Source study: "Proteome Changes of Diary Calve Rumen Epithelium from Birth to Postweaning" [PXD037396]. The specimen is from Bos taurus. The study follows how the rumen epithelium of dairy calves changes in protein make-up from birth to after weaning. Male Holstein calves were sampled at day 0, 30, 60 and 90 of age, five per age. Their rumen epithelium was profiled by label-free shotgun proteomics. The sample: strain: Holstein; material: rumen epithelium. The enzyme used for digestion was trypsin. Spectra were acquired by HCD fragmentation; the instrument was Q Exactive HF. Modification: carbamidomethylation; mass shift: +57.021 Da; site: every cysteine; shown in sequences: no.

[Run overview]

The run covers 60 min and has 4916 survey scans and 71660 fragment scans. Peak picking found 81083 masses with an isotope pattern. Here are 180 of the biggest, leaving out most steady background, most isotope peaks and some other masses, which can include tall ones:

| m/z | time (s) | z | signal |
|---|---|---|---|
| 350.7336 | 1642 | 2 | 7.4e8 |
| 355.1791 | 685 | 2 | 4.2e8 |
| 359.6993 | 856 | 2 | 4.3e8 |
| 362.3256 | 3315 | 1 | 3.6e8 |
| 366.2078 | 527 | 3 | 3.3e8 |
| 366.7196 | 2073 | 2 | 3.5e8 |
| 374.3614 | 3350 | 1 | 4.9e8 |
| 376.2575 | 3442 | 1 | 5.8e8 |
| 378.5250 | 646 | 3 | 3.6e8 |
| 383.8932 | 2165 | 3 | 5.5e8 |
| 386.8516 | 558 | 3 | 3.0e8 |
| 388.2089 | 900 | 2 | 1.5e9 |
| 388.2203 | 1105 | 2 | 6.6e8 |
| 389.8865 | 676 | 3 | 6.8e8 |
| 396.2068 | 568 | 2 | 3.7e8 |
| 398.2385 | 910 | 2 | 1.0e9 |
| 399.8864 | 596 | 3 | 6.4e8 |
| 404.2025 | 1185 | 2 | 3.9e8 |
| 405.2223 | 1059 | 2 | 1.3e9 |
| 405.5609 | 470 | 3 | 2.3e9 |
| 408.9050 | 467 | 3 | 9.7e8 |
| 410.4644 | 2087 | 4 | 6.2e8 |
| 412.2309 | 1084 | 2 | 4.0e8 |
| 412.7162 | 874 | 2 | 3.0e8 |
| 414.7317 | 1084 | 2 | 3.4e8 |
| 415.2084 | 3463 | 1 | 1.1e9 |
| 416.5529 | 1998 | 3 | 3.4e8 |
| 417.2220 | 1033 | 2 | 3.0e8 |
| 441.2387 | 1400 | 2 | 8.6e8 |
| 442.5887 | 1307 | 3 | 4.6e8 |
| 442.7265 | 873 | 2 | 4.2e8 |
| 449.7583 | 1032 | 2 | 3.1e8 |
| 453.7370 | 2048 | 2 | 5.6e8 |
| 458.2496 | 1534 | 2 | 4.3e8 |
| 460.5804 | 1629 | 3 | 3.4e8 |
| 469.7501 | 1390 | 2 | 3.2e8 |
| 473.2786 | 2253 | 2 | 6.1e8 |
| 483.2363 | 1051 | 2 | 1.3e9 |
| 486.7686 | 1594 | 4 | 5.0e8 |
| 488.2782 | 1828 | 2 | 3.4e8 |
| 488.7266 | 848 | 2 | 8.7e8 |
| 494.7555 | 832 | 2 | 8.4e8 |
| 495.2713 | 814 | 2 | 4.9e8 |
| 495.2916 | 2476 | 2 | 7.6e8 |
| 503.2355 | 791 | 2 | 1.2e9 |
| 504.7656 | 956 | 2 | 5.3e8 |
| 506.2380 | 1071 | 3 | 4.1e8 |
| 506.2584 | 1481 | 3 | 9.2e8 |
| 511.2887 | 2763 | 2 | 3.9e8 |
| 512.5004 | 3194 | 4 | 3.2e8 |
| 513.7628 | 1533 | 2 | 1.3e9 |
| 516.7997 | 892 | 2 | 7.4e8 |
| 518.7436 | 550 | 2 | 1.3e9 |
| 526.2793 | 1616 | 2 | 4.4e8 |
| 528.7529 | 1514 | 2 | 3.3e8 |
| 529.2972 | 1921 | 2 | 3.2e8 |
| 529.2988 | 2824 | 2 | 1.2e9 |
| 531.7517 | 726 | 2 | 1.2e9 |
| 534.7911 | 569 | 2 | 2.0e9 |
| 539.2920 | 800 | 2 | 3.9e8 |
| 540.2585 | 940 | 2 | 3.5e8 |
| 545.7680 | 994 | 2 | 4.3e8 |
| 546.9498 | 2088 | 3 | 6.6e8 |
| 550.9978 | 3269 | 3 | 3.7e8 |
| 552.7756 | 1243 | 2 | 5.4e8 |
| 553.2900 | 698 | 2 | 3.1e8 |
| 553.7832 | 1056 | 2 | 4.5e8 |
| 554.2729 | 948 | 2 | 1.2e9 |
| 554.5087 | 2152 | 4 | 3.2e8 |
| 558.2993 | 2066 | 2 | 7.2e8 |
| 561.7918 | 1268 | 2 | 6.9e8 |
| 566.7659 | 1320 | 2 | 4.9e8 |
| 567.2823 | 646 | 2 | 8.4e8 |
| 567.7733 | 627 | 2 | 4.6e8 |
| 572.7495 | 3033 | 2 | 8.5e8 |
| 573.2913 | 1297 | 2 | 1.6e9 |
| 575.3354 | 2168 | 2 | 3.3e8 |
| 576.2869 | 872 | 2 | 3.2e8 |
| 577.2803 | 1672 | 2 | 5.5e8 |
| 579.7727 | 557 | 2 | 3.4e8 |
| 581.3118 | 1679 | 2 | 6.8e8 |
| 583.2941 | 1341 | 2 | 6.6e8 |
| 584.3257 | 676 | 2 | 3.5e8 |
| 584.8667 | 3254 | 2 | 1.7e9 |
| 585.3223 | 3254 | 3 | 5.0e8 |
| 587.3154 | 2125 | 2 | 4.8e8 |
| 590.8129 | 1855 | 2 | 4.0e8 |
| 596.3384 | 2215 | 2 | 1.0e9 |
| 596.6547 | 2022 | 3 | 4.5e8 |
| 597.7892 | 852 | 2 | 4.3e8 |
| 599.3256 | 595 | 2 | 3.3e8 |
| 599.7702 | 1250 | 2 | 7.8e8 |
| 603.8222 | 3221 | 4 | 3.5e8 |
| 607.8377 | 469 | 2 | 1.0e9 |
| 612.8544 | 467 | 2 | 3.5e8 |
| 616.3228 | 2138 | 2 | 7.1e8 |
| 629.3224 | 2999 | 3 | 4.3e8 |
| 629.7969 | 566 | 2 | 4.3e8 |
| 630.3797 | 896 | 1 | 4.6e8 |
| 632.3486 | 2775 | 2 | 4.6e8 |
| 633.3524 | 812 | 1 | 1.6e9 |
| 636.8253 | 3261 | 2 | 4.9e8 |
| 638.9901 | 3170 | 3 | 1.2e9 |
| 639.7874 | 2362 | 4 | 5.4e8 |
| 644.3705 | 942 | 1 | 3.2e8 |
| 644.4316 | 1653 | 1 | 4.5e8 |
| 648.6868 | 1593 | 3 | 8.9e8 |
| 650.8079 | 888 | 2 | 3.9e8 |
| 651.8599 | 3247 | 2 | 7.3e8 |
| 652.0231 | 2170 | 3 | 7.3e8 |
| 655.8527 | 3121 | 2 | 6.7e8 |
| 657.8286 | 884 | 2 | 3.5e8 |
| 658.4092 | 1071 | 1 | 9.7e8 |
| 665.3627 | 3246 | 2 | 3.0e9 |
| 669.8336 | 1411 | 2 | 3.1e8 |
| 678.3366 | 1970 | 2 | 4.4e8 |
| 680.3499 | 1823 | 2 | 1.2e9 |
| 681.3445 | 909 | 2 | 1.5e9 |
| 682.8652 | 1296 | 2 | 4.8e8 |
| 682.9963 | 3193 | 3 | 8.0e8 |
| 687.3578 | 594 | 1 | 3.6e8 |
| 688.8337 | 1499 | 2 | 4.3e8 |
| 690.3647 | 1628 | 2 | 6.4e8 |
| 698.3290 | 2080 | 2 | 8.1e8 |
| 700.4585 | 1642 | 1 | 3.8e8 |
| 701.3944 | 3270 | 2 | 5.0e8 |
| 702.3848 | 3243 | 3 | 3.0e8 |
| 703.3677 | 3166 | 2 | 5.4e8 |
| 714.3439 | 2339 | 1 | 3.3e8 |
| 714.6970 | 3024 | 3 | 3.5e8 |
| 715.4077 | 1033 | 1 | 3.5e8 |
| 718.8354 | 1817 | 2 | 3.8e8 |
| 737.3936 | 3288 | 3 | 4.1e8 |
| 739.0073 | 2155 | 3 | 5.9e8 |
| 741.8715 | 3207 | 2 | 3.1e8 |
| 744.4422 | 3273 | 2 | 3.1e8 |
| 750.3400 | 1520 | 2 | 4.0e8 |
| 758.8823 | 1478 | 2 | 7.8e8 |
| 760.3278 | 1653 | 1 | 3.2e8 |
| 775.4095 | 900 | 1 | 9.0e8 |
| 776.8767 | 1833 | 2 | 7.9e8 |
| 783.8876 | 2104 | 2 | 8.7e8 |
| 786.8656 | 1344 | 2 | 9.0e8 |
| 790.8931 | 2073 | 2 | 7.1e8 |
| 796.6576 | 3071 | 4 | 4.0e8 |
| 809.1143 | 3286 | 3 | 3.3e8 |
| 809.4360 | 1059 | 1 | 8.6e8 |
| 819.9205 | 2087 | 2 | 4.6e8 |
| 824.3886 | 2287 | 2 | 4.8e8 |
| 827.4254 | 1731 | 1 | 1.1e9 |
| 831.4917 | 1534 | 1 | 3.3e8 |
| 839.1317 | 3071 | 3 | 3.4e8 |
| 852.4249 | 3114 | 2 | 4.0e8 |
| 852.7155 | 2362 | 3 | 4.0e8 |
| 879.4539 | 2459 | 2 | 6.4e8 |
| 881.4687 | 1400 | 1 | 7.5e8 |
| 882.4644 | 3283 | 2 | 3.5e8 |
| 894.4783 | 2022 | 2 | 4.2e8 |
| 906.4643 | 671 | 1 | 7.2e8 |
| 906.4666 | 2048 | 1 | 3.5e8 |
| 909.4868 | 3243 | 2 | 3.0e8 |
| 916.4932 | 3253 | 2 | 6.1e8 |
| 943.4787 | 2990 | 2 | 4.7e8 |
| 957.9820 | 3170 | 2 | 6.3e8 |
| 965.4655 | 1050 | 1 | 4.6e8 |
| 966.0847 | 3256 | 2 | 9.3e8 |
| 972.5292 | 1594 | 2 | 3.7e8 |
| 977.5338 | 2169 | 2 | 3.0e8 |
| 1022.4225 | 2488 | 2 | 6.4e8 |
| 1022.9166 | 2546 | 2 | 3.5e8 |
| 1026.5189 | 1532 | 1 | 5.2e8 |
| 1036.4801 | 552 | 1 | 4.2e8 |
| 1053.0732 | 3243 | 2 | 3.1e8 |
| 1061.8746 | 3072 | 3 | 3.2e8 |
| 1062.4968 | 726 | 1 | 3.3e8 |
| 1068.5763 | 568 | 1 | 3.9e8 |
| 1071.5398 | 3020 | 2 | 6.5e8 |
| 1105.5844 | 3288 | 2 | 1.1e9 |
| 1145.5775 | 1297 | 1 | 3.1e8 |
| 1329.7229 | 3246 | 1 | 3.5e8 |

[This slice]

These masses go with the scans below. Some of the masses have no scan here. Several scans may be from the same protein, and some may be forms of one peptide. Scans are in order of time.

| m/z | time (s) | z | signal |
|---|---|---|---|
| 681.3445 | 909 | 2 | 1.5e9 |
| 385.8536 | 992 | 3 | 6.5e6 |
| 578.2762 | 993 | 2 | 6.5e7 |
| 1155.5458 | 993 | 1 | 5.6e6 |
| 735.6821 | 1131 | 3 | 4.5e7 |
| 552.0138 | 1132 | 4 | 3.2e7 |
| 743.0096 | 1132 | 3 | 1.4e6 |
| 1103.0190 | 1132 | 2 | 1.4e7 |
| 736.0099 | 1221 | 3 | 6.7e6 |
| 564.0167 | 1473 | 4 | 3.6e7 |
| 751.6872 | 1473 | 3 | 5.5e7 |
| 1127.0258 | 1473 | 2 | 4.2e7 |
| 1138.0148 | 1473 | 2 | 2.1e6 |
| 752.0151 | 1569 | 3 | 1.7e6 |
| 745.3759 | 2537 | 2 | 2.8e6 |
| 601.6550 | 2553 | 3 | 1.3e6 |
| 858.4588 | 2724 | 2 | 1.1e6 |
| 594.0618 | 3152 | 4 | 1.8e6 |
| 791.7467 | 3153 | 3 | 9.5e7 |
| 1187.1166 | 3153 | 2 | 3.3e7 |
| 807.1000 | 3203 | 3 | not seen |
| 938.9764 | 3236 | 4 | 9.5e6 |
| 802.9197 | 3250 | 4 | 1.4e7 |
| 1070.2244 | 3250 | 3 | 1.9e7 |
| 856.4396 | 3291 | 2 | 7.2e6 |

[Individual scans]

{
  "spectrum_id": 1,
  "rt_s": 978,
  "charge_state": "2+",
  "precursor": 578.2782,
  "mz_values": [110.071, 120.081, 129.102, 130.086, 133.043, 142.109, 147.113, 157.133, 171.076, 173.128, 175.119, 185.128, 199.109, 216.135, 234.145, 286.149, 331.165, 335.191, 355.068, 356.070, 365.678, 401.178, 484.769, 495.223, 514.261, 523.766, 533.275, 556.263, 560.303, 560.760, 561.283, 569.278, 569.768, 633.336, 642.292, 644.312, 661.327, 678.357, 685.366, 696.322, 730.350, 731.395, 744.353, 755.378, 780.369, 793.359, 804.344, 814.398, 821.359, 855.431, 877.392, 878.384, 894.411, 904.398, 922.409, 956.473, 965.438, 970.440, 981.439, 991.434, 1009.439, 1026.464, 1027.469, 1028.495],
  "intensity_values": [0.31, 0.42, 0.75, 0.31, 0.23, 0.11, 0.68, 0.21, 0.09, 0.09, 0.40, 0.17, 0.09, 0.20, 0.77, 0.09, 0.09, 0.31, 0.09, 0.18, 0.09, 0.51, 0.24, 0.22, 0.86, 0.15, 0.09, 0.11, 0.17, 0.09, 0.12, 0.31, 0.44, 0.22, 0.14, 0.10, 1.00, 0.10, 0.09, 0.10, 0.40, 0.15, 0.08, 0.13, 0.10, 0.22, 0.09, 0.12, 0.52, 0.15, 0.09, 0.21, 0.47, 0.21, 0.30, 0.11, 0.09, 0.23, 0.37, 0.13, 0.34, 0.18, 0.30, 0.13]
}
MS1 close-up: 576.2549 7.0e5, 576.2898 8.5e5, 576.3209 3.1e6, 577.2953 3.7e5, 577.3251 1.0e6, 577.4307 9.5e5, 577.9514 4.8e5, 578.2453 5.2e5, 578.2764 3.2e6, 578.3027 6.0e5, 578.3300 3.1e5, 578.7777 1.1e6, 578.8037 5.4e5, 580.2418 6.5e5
Rank 1: REDIFCTSK - 99%
Source protein: Aldo-keto reductase family 1 member C4 (LOC782061, G3X7D7)
Annotated peaks: Imm-F (120.081), y1-H2O (129.102), y1-NH3 (130.086), Imm-C(cam) (133.043), y1 (147.113), y2-H2O (216.135), y2 (234.145), b2 (286.149), b5(2+) (331.165), y3 (335.191), b3 (401.178), y4 (495.223), b4 (514.261), p-H2O(2+) (569.278), p-NH3(2+) (569.768), a5 (633.336), y5 (642.292), b5-NH3 (644.312), b5 (661.327), y6 (755.378), b6-NH3 (804.344), b6 (821.359), a7 (894.411), b7-H2O (904.398), b7 (922.409), y8-H2O (981.439), b8-H2O (991.434), b8 (1009.439)

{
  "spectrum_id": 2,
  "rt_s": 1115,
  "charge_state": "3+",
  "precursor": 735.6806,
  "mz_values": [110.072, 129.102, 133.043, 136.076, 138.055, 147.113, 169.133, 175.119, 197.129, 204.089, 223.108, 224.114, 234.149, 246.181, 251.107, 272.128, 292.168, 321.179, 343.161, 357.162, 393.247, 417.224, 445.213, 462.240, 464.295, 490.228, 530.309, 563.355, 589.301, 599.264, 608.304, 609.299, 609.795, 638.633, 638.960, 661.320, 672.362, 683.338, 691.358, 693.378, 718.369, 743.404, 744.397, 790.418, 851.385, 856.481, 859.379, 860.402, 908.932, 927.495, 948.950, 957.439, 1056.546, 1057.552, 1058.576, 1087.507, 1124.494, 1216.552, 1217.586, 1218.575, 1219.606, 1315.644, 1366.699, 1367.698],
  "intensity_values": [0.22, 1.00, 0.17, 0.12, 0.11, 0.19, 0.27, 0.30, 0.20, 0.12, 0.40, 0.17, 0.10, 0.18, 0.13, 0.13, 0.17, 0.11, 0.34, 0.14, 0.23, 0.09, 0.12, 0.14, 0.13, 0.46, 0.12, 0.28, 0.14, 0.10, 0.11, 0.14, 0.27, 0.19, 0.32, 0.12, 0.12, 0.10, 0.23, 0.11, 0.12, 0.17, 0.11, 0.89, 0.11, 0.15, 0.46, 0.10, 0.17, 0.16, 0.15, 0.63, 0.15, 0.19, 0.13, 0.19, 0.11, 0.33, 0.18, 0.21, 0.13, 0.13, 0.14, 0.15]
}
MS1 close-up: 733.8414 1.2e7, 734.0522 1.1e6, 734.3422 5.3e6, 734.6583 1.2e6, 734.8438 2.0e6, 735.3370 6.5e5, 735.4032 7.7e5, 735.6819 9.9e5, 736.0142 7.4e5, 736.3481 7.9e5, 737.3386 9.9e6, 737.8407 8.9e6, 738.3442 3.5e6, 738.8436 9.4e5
Rank 1: YKPVCNQVECHPYLNQR - 99%
Source protein: Aldo-keto reductase family 1 member C4 (LOC782061, G3X7D7)
Annotated peaks: Imm-H (110.072), Imm-C(cam) (133.043), Imm-Y (136.076), y1 (175.119), b2 (292.168), int(PVC) (357.162), y3 (417.224), y4 (530.309), int(PVCNQ) (599.264), y15(3+) (638.633), y5 (693.378), y6 (790.418), y13(2+) (859.379), y14(2+) (908.932), y7 (927.495), y15-NH3(2+) (948.950), y15(2+) (957.439), y8 (1087.507), y9 (1216.552), y10 (1315.644)

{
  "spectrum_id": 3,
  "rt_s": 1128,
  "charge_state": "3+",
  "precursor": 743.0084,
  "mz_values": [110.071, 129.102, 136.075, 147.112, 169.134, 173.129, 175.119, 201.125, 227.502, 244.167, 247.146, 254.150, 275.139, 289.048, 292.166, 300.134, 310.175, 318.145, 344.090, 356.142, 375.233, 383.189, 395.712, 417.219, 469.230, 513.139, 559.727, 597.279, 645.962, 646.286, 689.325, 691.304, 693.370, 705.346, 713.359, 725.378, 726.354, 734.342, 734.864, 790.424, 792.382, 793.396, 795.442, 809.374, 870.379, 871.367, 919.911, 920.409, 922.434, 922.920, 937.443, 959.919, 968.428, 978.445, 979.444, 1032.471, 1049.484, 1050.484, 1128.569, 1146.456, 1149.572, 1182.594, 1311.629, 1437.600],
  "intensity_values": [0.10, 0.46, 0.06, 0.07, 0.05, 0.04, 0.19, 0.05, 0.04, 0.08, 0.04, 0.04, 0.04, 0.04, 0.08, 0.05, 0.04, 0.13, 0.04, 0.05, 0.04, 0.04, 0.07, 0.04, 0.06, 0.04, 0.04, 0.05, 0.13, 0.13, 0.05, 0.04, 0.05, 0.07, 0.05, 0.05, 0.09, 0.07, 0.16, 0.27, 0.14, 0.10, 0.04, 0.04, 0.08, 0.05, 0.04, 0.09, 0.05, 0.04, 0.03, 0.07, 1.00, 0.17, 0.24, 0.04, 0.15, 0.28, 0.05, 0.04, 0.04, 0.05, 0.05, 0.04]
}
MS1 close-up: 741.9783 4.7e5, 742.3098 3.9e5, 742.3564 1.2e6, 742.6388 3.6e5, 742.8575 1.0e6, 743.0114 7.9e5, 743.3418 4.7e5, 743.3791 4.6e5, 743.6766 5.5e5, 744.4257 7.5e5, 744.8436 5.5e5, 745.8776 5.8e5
Relative to scan 2, the neutral mass is about 21.98 Da heavier. Recurring here: scan 2's b2, y1, y3, y5 and y6. Moved by the same mass, divided by the ion's charge: that scan's y13(2+) to 870.379, y14(2+) to 919.911, y15(2+) to 968.428.
Rank 1: YKPVCNQVECHPYLNQR, carrying a sodium ion in place of a proton (+21.982 Da) at an undetermined site - 90%
Source protein: Aldo-keto reductase family 1 member C4 (LOC782061, G3X7D7)
Annotated peaks: Imm-H (110.071), Imm-Y (136.075), y1 (175.119), b2-NH3 (275.139), b2 (292.166), y6(2+) (395.712), y3 (417.219), y5 (693.370), y6 (790.424), y13(2+) (870.379), y14(2+) (919.911), y14(2+) 13C (920.409), y15-NH3(2+) (959.919), y15(2+) (968.428), y16(2+) (1032.471), b11 (1437.600)

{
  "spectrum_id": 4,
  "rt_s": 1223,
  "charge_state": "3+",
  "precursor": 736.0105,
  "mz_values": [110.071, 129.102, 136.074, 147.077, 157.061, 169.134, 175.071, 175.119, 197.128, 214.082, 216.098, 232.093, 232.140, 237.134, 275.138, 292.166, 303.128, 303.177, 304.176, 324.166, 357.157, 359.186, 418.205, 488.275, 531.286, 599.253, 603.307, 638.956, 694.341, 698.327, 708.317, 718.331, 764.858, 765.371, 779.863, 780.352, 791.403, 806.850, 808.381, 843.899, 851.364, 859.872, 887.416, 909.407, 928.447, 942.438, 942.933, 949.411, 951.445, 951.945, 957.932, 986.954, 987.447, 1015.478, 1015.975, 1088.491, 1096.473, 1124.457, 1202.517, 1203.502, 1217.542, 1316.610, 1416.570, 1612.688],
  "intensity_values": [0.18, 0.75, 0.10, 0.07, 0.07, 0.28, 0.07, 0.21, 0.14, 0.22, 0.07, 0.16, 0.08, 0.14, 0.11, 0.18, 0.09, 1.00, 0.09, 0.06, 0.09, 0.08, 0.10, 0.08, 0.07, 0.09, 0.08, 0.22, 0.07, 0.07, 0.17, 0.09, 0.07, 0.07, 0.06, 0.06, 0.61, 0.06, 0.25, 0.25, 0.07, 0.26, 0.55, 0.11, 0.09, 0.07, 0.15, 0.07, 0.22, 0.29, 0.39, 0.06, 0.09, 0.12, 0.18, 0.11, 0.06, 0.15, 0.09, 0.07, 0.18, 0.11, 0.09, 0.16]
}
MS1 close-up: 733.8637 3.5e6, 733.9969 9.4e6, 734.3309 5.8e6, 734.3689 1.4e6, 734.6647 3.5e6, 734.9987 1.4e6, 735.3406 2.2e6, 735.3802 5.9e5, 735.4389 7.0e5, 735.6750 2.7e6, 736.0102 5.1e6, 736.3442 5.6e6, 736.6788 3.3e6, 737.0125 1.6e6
Compared with scan 2, this peptide measures about 0.99 Da heavier. Recurring here: scan 2's b2 and y1. Shifted by that mass: that scan's y3 to 418.205, y4 to 531.286, y6 to 791.403, y8 to 1088.491, y9 to 1217.542.
Rank 1: YKPVCNQVECHPYLN(+0.98)QR - 98%
Source protein: Aldo-keto reductase family 1 member C4 (LOC782061, G3X7D7)
Annotated peaks: Imm-H (110.071), Imm-Y (136.074), int(PV-CO) (169.134), y1 (175.119), int(PV) (197.128), b2-NH3 (275.138), b2 (292.166), y2 (303.177), int(PVC) (357.157), y3 (418.205), y4 (531.286), y15(3+) (638.956), y5 (694.341), int(PVCNQV) (698.327), b11(2+) (708.317), y12(2+) (779.863), y6 (791.403), y13-NH3(2+) (851.364), y13(2+) (859.872), y14(2+) (909.407), y15-NH3(2+) (949.411), y15(2+) (957.932), y8 (1088.491), y9 (1217.542), y10 (1316.610)

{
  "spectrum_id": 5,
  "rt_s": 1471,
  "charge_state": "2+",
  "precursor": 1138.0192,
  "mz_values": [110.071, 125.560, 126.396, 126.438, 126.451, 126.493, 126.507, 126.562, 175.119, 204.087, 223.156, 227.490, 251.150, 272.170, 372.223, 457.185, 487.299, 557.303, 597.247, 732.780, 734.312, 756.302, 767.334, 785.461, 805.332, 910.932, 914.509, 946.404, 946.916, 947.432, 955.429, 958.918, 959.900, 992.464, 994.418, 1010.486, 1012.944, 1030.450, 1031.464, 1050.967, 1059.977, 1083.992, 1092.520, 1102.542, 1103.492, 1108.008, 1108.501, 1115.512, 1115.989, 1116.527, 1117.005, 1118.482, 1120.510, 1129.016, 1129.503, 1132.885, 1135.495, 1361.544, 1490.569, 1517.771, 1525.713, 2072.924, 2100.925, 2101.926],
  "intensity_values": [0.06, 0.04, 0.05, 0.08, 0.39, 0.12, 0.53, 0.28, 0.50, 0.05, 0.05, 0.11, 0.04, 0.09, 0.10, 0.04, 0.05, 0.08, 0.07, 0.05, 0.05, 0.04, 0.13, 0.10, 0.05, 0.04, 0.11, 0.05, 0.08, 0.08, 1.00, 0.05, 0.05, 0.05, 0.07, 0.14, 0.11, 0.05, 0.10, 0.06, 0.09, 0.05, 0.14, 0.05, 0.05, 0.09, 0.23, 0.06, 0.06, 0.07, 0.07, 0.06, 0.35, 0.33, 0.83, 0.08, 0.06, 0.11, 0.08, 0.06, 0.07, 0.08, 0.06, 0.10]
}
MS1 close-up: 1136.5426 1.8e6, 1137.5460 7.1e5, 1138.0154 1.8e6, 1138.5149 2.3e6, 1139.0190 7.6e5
Rank 1: HIDCAHAYQNEEQIGQAIR + a sodium ion in place of a proton (+21.982 Da) (site open) - 90%
Source protein: Aldo-keto reductase family 1 member C4 (LOC782061, G3X7D7)
Annotated peaks: Imm-H (110.071), y1 (175.119), a2 (223.156), b2 (251.150), y4 (487.299), b5 (597.247), b6 (734.312), y7 (785.461), b7 (805.332), y8 (914.509), y16-NH3(2+) (946.916), y16(2+) (955.429), b16(2+) (958.918), b17(2+) (994.418), y17(2+) (1012.944), b18(2+) (1050.967), p-H2O(2+) (1129.016), p-NH3(2+) (1129.503), b11 (1361.544), b12 (1490.569), a18 (2072.924), b18 (2100.925), b18 13C (2101.926)

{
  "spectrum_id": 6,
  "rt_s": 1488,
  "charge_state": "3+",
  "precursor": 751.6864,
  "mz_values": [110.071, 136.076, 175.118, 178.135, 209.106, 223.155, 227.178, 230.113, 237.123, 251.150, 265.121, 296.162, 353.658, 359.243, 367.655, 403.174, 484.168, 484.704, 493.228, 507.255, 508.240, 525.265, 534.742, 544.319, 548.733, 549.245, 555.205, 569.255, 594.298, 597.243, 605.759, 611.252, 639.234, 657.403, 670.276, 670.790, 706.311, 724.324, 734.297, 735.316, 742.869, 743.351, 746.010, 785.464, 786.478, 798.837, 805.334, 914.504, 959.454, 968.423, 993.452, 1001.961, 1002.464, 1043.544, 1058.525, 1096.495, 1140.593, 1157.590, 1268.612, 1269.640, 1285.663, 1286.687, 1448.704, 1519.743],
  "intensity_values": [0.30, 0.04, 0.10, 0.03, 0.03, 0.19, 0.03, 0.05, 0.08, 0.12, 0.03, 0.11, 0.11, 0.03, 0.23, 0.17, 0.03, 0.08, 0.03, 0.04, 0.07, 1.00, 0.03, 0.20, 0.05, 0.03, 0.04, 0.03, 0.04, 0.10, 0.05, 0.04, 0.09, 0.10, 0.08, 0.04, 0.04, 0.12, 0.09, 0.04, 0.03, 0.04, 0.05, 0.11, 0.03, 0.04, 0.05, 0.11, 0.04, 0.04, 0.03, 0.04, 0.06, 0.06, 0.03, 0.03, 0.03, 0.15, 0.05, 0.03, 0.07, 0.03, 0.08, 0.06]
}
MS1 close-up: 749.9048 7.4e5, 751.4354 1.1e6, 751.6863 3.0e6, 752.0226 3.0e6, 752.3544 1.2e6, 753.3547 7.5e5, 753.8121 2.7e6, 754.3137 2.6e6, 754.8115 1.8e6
Against scan 5, this peptide measures about 21.99 Da lighter. Recurring here: that scan's b2, b5, b6, b7, y1, y7 and y8. Moved by the same mass, divided by the ion's charge: scan 5's y17(2+) to 1001.961.
Rank 1: HIDCAHAYQNEEQIGQAIR - 99%
Source protein: Aldo-keto reductase family 1 member C4 (LOC782061, G3X7D7)
Annotated peaks: Imm-H (110.071), Imm-Y (136.076), y1 (175.118), a2 (223.155), b2 (251.150), y3 (359.243), b6(2+) (367.655), b7(2+) (403.174), b8(2+) (484.704), y5 (544.319), b9(2+) (548.733), b5 (597.243), b10(2+) (605.759), y6 (657.403), b11(2+) (670.276), a6 (706.311), b6 (734.297), p-NH3(3+) (746.010), y7 (785.464), b13(2+) (798.837), b7 (805.334), y8 (914.504), y17-NH3(2+) (993.452), y17(2+) (1001.961), y17(2+) 13C (1002.464), y9 (1043.544), y10 (1157.590), y11-NH3 (1268.612), y11 (1285.663), y12 (1448.704), y13 (1519.743)

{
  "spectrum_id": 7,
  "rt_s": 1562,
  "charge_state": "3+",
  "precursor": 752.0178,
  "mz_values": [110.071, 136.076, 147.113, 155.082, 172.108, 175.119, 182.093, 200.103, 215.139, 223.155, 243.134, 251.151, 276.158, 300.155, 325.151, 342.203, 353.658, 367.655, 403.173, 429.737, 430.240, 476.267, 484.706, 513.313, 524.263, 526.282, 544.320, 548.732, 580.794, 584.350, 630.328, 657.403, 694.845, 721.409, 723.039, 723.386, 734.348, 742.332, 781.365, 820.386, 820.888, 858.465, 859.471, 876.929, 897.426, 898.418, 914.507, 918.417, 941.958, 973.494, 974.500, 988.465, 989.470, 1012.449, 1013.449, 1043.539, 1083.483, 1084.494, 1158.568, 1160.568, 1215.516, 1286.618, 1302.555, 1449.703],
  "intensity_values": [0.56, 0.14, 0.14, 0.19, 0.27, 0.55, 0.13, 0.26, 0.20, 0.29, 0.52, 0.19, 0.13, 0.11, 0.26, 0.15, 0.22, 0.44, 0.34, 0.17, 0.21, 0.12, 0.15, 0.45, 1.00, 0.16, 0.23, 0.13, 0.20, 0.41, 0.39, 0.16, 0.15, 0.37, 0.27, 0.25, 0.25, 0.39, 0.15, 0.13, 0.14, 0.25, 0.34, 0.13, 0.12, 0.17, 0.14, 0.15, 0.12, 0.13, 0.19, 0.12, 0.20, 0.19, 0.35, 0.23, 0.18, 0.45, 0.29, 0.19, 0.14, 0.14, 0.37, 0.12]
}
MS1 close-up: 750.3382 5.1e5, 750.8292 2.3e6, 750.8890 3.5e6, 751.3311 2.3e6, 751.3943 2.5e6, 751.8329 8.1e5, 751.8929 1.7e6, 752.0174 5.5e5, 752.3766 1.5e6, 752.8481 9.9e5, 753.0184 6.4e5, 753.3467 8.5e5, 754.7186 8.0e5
Compared with scan 6, this peptide measures about 0.99 Da heavier. Shared peaks include that scan's b7(2+), b8(2+), b9(2+), y1, y5, y6, y8 and y9. Shifted by that mass: scan 6's y10 to 1158.568, y12 to 1449.703.
Rank 1: HIDCAHAYQN(+0.98)EEQIGQAIR - 95%
Source protein: Aldo-keto reductase family 1 member C4 (LOC782061, G3X7D7)
Annotated peaks: Imm-H (110.071), Imm-Y (136.076), y1 (175.119), a2 (223.155), b2 (251.151), b6(2+) (367.655), b7(2+) (403.173), b8(2+) (484.706), y5 (544.320), b9(2+) (548.732), y6 (657.403), y14-H2O(2+) (820.386), y14-NH3(2+) (820.888), y8 (914.507), y9 (1043.539), y10 (1158.568), y11 (1286.618), y12 (1449.703)

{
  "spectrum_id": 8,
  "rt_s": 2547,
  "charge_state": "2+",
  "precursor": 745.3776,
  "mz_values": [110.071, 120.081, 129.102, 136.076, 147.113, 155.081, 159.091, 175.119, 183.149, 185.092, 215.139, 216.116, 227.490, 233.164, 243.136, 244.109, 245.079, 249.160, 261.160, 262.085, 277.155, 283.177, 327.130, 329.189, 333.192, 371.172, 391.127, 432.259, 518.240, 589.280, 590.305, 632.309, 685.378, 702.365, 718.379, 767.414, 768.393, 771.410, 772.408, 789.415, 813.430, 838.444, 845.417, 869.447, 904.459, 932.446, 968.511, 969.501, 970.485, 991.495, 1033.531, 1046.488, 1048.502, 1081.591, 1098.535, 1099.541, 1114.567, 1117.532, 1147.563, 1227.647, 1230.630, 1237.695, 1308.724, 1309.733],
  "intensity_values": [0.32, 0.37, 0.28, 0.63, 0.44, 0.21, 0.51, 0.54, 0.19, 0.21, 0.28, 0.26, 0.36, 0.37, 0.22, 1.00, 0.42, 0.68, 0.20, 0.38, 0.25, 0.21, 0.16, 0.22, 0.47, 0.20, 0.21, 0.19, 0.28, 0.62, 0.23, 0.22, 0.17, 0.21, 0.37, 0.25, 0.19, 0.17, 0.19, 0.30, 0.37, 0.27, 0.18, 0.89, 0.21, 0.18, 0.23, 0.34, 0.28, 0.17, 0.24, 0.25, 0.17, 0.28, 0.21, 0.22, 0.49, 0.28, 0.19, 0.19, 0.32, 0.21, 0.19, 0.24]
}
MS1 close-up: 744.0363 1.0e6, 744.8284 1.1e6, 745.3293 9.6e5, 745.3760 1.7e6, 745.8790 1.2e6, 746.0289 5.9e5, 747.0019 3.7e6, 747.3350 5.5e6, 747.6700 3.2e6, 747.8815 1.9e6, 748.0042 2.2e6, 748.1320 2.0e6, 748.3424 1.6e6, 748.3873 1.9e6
Rank 1: GWVNPNHPVLLED - 99%
Source protein: Aldo-keto reductase family 1 member C4 (LOC782061, G3X7D7)
Annotated peaks: Imm-H (110.071), Imm-W (159.091), a2 (216.116), b2 (244.109), y2-H2O (245.079), y6 (685.378), y9 (1033.531), b10 (1114.567), y10 (1147.563), b11 (1227.647)

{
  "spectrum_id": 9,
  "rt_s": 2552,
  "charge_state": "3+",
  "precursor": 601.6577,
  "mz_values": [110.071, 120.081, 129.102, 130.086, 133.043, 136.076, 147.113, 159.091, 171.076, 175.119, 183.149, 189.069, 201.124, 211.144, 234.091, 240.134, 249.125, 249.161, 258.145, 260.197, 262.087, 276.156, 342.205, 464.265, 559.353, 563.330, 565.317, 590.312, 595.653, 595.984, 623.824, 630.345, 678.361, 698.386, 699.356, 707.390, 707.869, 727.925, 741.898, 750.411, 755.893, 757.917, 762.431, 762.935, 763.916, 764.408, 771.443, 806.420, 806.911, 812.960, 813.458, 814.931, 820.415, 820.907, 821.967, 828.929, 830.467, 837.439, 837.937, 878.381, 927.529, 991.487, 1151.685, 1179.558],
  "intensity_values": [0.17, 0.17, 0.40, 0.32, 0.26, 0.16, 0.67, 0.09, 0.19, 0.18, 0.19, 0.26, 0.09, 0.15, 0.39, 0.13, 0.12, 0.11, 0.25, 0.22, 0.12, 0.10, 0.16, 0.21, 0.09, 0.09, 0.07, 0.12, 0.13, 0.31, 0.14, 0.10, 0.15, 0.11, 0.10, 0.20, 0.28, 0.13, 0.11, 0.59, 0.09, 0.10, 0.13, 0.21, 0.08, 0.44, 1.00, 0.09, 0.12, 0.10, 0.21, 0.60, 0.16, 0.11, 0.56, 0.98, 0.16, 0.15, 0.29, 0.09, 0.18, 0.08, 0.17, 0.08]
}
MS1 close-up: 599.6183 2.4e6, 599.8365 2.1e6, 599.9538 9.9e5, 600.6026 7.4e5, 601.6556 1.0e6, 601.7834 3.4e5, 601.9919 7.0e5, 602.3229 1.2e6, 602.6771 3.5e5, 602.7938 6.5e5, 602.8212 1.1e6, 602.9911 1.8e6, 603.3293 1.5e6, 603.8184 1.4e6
Rank 1: CTSFRPELVRPALEK - 99%
Source protein: Aldo-keto reductase family 1 member C4 (LOC782061, G3X7D7)
Annotated peaks: Imm-F (120.081), y1-H2O (129.102), y1-NH3 (130.086), a1 (133.043), y1 (147.113), a2 (234.091), y2-H2O (258.145), b2 (262.087), y2 (276.156), int(ELV) (342.205), p-H2O(3+) (595.653), p-NH3(3+) (595.984), b10(2+) (623.824), b12-NH3(2+) (699.356), b12(2+) (707.869), y12(2+) (727.925), b13-NH3(2+) (755.893), y13-H2O(2+) (762.431), y13-NH3(2+) (762.935), b13(2+) (764.408), y13(2+) (771.443), y14-H2O(2+) (812.960), y14-NH3(2+) (813.458), b14-NH3(2+) (820.415), y14(2+) (821.967), b14(2+) (828.929), b7 (878.381), y10 (1151.685)

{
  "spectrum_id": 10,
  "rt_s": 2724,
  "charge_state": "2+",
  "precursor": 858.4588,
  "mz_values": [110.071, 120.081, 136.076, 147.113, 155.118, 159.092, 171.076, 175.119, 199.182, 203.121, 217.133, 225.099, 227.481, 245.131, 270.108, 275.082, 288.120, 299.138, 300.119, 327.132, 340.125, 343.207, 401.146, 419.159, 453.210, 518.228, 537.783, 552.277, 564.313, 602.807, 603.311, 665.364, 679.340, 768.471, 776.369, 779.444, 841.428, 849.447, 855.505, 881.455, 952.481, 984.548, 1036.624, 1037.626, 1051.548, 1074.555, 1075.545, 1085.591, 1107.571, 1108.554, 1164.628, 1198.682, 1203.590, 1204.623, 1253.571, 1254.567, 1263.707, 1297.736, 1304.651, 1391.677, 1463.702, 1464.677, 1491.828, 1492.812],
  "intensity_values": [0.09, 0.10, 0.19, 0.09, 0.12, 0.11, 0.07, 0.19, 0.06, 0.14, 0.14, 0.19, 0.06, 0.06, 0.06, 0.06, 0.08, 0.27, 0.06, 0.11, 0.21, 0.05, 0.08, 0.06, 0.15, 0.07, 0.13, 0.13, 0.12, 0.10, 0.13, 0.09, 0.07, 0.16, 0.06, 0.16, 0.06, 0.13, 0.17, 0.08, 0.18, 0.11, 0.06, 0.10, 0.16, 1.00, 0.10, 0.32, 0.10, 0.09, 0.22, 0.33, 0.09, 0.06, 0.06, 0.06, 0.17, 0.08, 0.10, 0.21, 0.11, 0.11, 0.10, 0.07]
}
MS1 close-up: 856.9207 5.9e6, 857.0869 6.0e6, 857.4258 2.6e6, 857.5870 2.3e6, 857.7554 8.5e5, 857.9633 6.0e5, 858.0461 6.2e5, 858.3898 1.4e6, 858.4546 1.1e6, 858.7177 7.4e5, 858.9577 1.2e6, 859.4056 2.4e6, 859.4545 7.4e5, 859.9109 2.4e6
Rank 1: SHDIVLVAYSALGSQR - 99%
Source protein: Aldo-keto reductase family 1 member C4 (LOC782061, G3X7D7)
Annotated peaks: Imm-H (110.071), Imm-Y (136.076), y1 (175.119), b2 (225.099), b3 (340.125), b4 (453.210), b5 (552.277), b6 (665.364), p-H2O(2+) (849.447), y8 (881.455), y9 (952.481), y10 (1051.548), y11 (1164.628), y12 (1263.707), y14 (1491.828)

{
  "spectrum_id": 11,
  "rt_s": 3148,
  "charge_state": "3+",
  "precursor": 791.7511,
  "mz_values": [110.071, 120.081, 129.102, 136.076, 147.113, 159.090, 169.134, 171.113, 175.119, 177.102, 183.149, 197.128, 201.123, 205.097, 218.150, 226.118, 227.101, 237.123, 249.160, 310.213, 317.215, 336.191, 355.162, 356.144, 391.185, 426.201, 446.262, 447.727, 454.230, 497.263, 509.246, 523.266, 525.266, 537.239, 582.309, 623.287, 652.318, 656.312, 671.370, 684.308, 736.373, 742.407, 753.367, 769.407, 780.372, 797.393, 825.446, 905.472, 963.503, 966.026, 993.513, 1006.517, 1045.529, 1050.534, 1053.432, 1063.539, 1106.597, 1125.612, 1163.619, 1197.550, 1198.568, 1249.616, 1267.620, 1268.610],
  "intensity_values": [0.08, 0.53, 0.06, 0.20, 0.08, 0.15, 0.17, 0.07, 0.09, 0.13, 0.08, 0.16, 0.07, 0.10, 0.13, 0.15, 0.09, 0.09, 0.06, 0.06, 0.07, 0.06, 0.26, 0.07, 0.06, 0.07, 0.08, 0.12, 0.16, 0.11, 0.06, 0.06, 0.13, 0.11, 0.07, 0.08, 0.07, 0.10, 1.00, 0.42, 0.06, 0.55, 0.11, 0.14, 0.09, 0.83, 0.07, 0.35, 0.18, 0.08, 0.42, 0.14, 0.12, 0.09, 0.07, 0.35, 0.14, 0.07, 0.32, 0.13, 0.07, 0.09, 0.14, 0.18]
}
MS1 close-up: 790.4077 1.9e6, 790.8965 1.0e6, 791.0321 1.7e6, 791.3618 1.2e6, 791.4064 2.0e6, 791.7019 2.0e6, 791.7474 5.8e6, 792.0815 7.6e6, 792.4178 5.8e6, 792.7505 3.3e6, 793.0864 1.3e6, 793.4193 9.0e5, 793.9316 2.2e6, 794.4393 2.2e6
Rank 1: LNDGHFIPVLGFGTYAPQEVAK - 99%
Source protein: Aldo-keto reductase family 1 member C4 (LOC782061, G3X7D7)
Annotated peaks: Imm-H (110.071), Imm-F (120.081), y1-H2O (129.102), Imm-Y (136.076), y1 (147.113), int(PV-CO) (169.134), int(LG) (171.113), int(GF-CO) (177.102), int(PV) (197.128), y2-NH3 (201.123), int(GF) (205.097), y2 (218.150), int(PQ) (226.118), int(IPV) (310.213), y3 (317.215), y6(2+) (336.191), int(PQE) (355.162), int(APQE) (426.201), y4 (446.262), b8(2+) (447.727), int(PQEV) (454.230), b9(2+) (497.263), a5 (509.246), y10-H2O(2+) (523.266), int(PQEVA) (525.266), b5 (537.239), b11(2+) (582.309), a6 (656.312), y6 (671.370), b6 (684.308), y7 (742.407), b7-NH3 (780.372), b7 (797.393), y8 (905.472), b9 (993.513), y9 (1006.517), y10-H2O (1045.529), y10 (1063.539), b10 (1106.597), b11 (1163.619), y12-H2O (1249.616), y12 (1267.620)

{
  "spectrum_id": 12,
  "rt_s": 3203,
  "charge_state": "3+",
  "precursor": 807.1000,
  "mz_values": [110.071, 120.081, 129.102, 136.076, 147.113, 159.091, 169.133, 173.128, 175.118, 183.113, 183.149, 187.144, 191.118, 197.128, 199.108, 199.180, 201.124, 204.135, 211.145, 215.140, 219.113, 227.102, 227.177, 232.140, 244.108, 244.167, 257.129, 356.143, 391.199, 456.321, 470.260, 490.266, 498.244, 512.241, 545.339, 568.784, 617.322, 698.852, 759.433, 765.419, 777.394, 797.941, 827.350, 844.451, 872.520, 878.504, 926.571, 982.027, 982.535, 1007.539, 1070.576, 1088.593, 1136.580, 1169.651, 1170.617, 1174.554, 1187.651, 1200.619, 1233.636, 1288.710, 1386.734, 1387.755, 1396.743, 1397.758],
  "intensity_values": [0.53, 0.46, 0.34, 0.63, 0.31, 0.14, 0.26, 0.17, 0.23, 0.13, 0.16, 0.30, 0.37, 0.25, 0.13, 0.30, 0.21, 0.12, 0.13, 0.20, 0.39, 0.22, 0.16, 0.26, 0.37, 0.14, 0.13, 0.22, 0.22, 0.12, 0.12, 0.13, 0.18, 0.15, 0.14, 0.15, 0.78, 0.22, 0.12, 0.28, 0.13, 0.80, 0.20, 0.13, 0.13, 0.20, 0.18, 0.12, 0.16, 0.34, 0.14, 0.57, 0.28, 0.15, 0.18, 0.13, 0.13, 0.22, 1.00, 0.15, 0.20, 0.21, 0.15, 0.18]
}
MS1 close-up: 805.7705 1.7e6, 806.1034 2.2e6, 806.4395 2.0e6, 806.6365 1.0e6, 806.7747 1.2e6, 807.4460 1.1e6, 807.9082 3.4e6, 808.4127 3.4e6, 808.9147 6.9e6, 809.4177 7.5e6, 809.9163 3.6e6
Rank 1: not identified

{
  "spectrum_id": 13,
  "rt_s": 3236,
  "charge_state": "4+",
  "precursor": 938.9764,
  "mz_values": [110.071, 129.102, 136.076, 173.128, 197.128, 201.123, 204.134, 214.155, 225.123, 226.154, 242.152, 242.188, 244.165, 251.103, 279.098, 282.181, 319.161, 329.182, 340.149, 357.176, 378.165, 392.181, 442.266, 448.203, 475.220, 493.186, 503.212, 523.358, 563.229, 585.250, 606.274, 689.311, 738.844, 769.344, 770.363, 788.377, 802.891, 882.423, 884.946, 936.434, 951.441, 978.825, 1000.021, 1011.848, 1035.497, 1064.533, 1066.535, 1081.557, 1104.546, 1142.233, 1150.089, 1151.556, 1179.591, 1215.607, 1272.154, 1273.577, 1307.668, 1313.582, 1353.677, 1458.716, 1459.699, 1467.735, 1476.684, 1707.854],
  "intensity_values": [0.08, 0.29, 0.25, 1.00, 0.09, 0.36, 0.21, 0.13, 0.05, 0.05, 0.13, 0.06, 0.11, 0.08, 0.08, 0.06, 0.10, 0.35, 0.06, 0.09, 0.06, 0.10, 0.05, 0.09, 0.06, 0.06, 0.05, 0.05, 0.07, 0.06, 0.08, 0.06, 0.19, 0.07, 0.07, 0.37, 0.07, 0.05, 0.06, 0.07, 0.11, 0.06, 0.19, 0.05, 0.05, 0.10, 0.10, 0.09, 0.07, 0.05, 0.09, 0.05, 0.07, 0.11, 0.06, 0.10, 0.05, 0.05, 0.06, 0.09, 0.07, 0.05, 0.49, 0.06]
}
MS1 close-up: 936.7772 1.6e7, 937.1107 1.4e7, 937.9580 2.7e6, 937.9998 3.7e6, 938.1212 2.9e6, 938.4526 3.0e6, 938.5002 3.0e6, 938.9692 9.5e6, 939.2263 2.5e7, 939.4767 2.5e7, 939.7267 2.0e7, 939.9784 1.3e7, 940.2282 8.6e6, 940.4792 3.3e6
Rank 1: SLQLDYVDLYIMHYPLALKPGEELYPKDEN(+0.98)GK - 99%
Source protein: Aldo-keto reductase family 1 member C4 (LOC782061, G3X7D7)
Annotated peaks: Imm-H (110.071), y1-H2O (129.102), Imm-Y (136.076), a2 (173.128), b2 (201.123), y2 (204.134), int(LQ-CO) (214.155), int(KP) (226.154), int(LQ) (242.152), int(LK) (242.188), int(DY-CO) (251.103), int(DY) (279.098), int(PLA) (282.181), y3 (319.161), b3 (329.182), int(QLD) (357.176), int(DYV) (378.165), int(LDY) (392.181), b4 (442.266), y4 (448.203), int(PLALK) (523.358), y5 (563.229), int(PKDEN(+0.98)) (585.250), int(PGEELY) (689.311), y13(2+) (738.844), y7-H2O (770.363), y7 (788.377), y14(2+) (802.891), y8 (951.441), y25(3+) (978.825), y18(2+) (1000.021), y26(3+) (1011.848), y9 (1064.533), b18-NH3(2+) (1066.535), y19(2+) (1081.557), y28(3+) (1104.546), y29(3+) (1142.233), y20(2+) (1150.089), y21(2+) (1215.607), y22(2+) (1272.154), y23(2+) (1353.677), y25-H2O(2+) (1458.716), y25(2+) (1467.735), y13 (1476.684)

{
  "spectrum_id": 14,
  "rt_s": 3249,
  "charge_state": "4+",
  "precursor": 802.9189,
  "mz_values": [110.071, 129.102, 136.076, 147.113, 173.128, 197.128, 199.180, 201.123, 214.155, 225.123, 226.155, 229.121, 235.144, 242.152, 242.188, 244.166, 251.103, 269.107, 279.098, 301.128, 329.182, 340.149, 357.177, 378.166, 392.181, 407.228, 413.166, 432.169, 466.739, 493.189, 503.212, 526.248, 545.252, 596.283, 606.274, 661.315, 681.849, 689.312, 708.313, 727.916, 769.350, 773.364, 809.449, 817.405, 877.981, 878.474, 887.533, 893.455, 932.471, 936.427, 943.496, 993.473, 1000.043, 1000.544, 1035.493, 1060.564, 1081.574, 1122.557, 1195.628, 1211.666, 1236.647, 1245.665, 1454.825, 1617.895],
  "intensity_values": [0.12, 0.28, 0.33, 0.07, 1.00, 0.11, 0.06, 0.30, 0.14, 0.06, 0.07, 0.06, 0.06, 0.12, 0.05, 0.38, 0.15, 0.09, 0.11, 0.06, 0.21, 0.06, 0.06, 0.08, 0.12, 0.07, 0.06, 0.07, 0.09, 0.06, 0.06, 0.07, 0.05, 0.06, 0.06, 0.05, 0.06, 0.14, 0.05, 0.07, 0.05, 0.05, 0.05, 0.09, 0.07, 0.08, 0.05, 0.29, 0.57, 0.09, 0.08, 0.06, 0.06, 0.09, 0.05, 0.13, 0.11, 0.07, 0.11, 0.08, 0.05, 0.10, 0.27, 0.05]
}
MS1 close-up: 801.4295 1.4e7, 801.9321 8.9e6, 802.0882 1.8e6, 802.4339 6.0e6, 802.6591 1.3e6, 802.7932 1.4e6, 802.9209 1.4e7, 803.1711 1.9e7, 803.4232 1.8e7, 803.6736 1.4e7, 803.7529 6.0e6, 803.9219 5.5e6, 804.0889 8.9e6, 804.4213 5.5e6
Against scan 13, this peptide measures about 544.23 Da lighter. Shared peaks include that scan's b2 and b3. Moved by the same mass, divided by the ion's charge: that scan's y13 to 932.471 (y8 here), y13(2+) to 466.739 (y8(2+) here), y18(2+) to 727.916 (y13(2+) here), y19(2+) to 809.449 (y14(2+) here), y20(2+) to 877.981 (y15(2+) here).
Rank 1: SLQLDYVDLYIMHYPLALKPGEELYPK - 99%
Source protein: Aldo-keto reductase family 1 member C4 (LOC782061, G3X7D7)
Annotated peaks: Imm-H (110.071), y1-H2O (129.102), Imm-Y (136.076), y1 (147.113), a2 (173.128), b2 (201.123), int(LQ-CO) (214.155), y2-H2O (226.155), int(LQ) (242.152), int(LK) (242.188), y2 (244.166), int(DY-CO) (251.103), int(MH) (269.107), int(DY) (279.098), int(HY) (301.128), b3 (329.182), int(QLD) (357.177), int(DYV) (378.166), int(LDY) (392.181), y3 (407.228), int(PGEE) (413.166), int(MHY) (432.169), y8(2+) (466.739), int(DYVD) (493.189), int(PGEEL) (526.248), int(YIMH) (545.252), int(PGEELY) (689.312), y13(2+) (727.916), y14(2+) (809.449), y7-H2O (817.405), y15(2+) (877.981), y8 (932.471), y16(2+) (943.496), y17(2+) (1000.043), y17(2+) 13C (1000.544), y9 (1060.564), y18(2+) (1081.574), y20(2+) (1195.628), y21-NH3(2+) (1236.647), y13 (1454.825), y14 (1617.895)

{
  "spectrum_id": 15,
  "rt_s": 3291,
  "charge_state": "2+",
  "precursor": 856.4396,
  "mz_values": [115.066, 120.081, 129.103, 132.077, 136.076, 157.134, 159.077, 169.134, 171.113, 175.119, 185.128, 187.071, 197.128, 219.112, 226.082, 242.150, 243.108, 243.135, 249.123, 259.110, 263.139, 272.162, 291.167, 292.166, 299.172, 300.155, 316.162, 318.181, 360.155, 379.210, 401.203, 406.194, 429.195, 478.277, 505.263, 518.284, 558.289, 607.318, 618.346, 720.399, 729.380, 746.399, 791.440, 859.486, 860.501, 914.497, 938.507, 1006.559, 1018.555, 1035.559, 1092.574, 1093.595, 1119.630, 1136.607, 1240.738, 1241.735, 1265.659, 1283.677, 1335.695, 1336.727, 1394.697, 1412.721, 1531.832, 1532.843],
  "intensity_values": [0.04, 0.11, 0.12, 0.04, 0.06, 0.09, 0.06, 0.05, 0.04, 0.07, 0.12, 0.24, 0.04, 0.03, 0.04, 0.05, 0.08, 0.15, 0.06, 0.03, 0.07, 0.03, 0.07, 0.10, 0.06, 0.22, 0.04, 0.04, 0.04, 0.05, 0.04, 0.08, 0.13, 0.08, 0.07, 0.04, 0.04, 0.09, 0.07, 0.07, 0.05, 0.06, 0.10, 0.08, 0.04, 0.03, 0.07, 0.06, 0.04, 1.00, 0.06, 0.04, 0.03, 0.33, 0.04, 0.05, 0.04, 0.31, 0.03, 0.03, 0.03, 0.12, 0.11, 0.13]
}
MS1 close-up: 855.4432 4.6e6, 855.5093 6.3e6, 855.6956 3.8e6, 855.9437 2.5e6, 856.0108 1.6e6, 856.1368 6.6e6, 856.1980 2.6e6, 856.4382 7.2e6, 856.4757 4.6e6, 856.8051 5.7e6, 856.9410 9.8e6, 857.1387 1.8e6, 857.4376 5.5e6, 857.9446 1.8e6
Rank 1: DALEFTPFAIEVGFR - 99%
Source protein: Aldo-keto reductase family 1 member C4 (LOC782061, G3X7D7)
Annotated peaks: Imm-F (120.081), a2 (159.077), y1 (175.119), b2 (187.071), int(FA) (219.112), int(LE) (243.135), int(FT) (249.123), a3 (272.162), b3 (300.155), y3 (379.210), a4 (401.203), b4 (429.195), y4 (478.277), y9(2+) (518.284), int(PFAIE) (558.289), y5 (607.318), y6 (720.399), y7 (791.440), y8 (938.507), y9 (1035.559), y10 (1136.607), y11-H2O (1265.659), y11 (1283.677), y12-H2O (1394.697), y12 (1412.721)
Probable co-eluting peptide: LANQFAVYKPVTDLFLQLVDSGK (3+, m/z 856.14): b2 (185.128), y3 (291.167), b3 (299.172), y4 (406.194), y5 (505.263), y6 (618.346), y7 (746.399), y8 (859.486), y9 (1006.559), y14 (1531.832)

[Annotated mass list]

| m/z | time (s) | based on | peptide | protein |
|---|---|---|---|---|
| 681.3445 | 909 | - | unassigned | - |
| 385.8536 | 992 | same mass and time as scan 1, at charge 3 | REDIFCTSK | Aldo-keto reductase family 1 member C4 (G3X7D7) |
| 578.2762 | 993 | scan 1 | REDIFCTSK | Aldo-keto reductase family 1 member C4 (G3X7D7) |
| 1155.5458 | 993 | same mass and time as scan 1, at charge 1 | REDIFCTSK | Aldo-keto reductase family 1 member C4 (G3X7D7) |
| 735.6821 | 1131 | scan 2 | YKPVCNQVECHPYLNQR | Aldo-keto reductase family 1 member C4 (G3X7D7) |
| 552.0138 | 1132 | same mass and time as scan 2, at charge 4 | YKPVCNQVECHPYLNQR | Aldo-keto reductase family 1 member C4 (G3X7D7) |
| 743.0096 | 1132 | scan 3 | YKPVCNQVECHPYLNQR + a sodium ion in place of a proton (+21.982 Da) (site open) | Aldo-keto reductase family 1 member C4 (G3X7D7) |
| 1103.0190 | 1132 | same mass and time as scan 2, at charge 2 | YKPVCNQVECHPYLNQR | Aldo-keto reductase family 1 member C4 (G3X7D7) |
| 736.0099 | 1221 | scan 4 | YKPVCNQVECHPYLN(+0.98)QR | Aldo-keto reductase family 1 member C4 (G3X7D7) |
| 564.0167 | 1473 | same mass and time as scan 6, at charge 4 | HIDCAHAYQNEEQIGQAIR | Aldo-keto reductase family 1 member C4 (G3X7D7) |
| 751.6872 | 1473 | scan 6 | HIDCAHAYQNEEQIGQAIR | Aldo-keto reductase family 1 member C4 (G3X7D7) |
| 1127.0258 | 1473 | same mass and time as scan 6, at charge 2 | HIDCAHAYQNEEQIGQAIR | Aldo-keto reductase family 1 member C4 (G3X7D7) |
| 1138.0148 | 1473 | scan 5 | HIDCAHAYQNEEQIGQAIR with a sodium ion in place of a proton (+21.982 Da); the site is not settled | Aldo-keto reductase family 1 member C4 (G3X7D7) |
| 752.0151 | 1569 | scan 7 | HIDCAHAYQN(+0.98)EEQIGQAIR | Aldo-keto reductase family 1 member C4 (G3X7D7) |
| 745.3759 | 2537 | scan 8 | GWVNPNHPVLLED | Aldo-keto reductase family 1 member C4 (G3X7D7) |
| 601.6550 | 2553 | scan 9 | CTSFRPELVRPALEK | Aldo-keto reductase family 1 member C4 (G3X7D7) |
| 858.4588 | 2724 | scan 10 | SHDIVLVAYSALGSQR | Aldo-keto reductase family 1 member C4 (G3X7D7) |
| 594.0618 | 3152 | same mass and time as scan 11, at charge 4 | LNDGHFIPVLGFGTYAPQEVAK | Aldo-keto reductase family 1 member C4 (G3X7D7) |
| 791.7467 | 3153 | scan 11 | LNDGHFIPVLGFGTYAPQEVAK | Aldo-keto reductase family 1 member C4 (G3X7D7) |
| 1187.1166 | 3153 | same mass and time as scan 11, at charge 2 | LNDGHFIPVLGFGTYAPQEVAK | Aldo-keto reductase family 1 member C4 (G3X7D7) |
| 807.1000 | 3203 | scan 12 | unassigned | - |
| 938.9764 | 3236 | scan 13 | SLQLDYVDLYIMHYPLALKPGEELYPKDEN(+0.98)GK | Aldo-keto reductase family 1 member C4 (G3X7D7) |
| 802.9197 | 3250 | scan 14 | SLQLDYVDLYIMHYPLALKPGEELYPK | Aldo-keto reductase family 1 member C4 (G3X7D7) |
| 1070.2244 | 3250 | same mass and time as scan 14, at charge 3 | SLQLDYVDLYIMHYPLALKPGEELYPK | Aldo-keto reductase family 1 member C4 (G3X7D7) |
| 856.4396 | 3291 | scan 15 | DALEFTPFAIEVGFR | Aldo-keto reductase family 1 member C4 (G3X7D7) |

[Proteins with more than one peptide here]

- Scans 1, 2, 3, 4, 5, 6, 7, 8, 9, 10, 11, 13, 14 and 15: 10 peptides of Aldo-keto reductase family 1 member C4 (LOC782061, G3X7D7). These scans cover residues 30-51, 53-86, 96-104, 107-121, 125-156, 204-220, 228-243 and 246-258 of its 343 residues.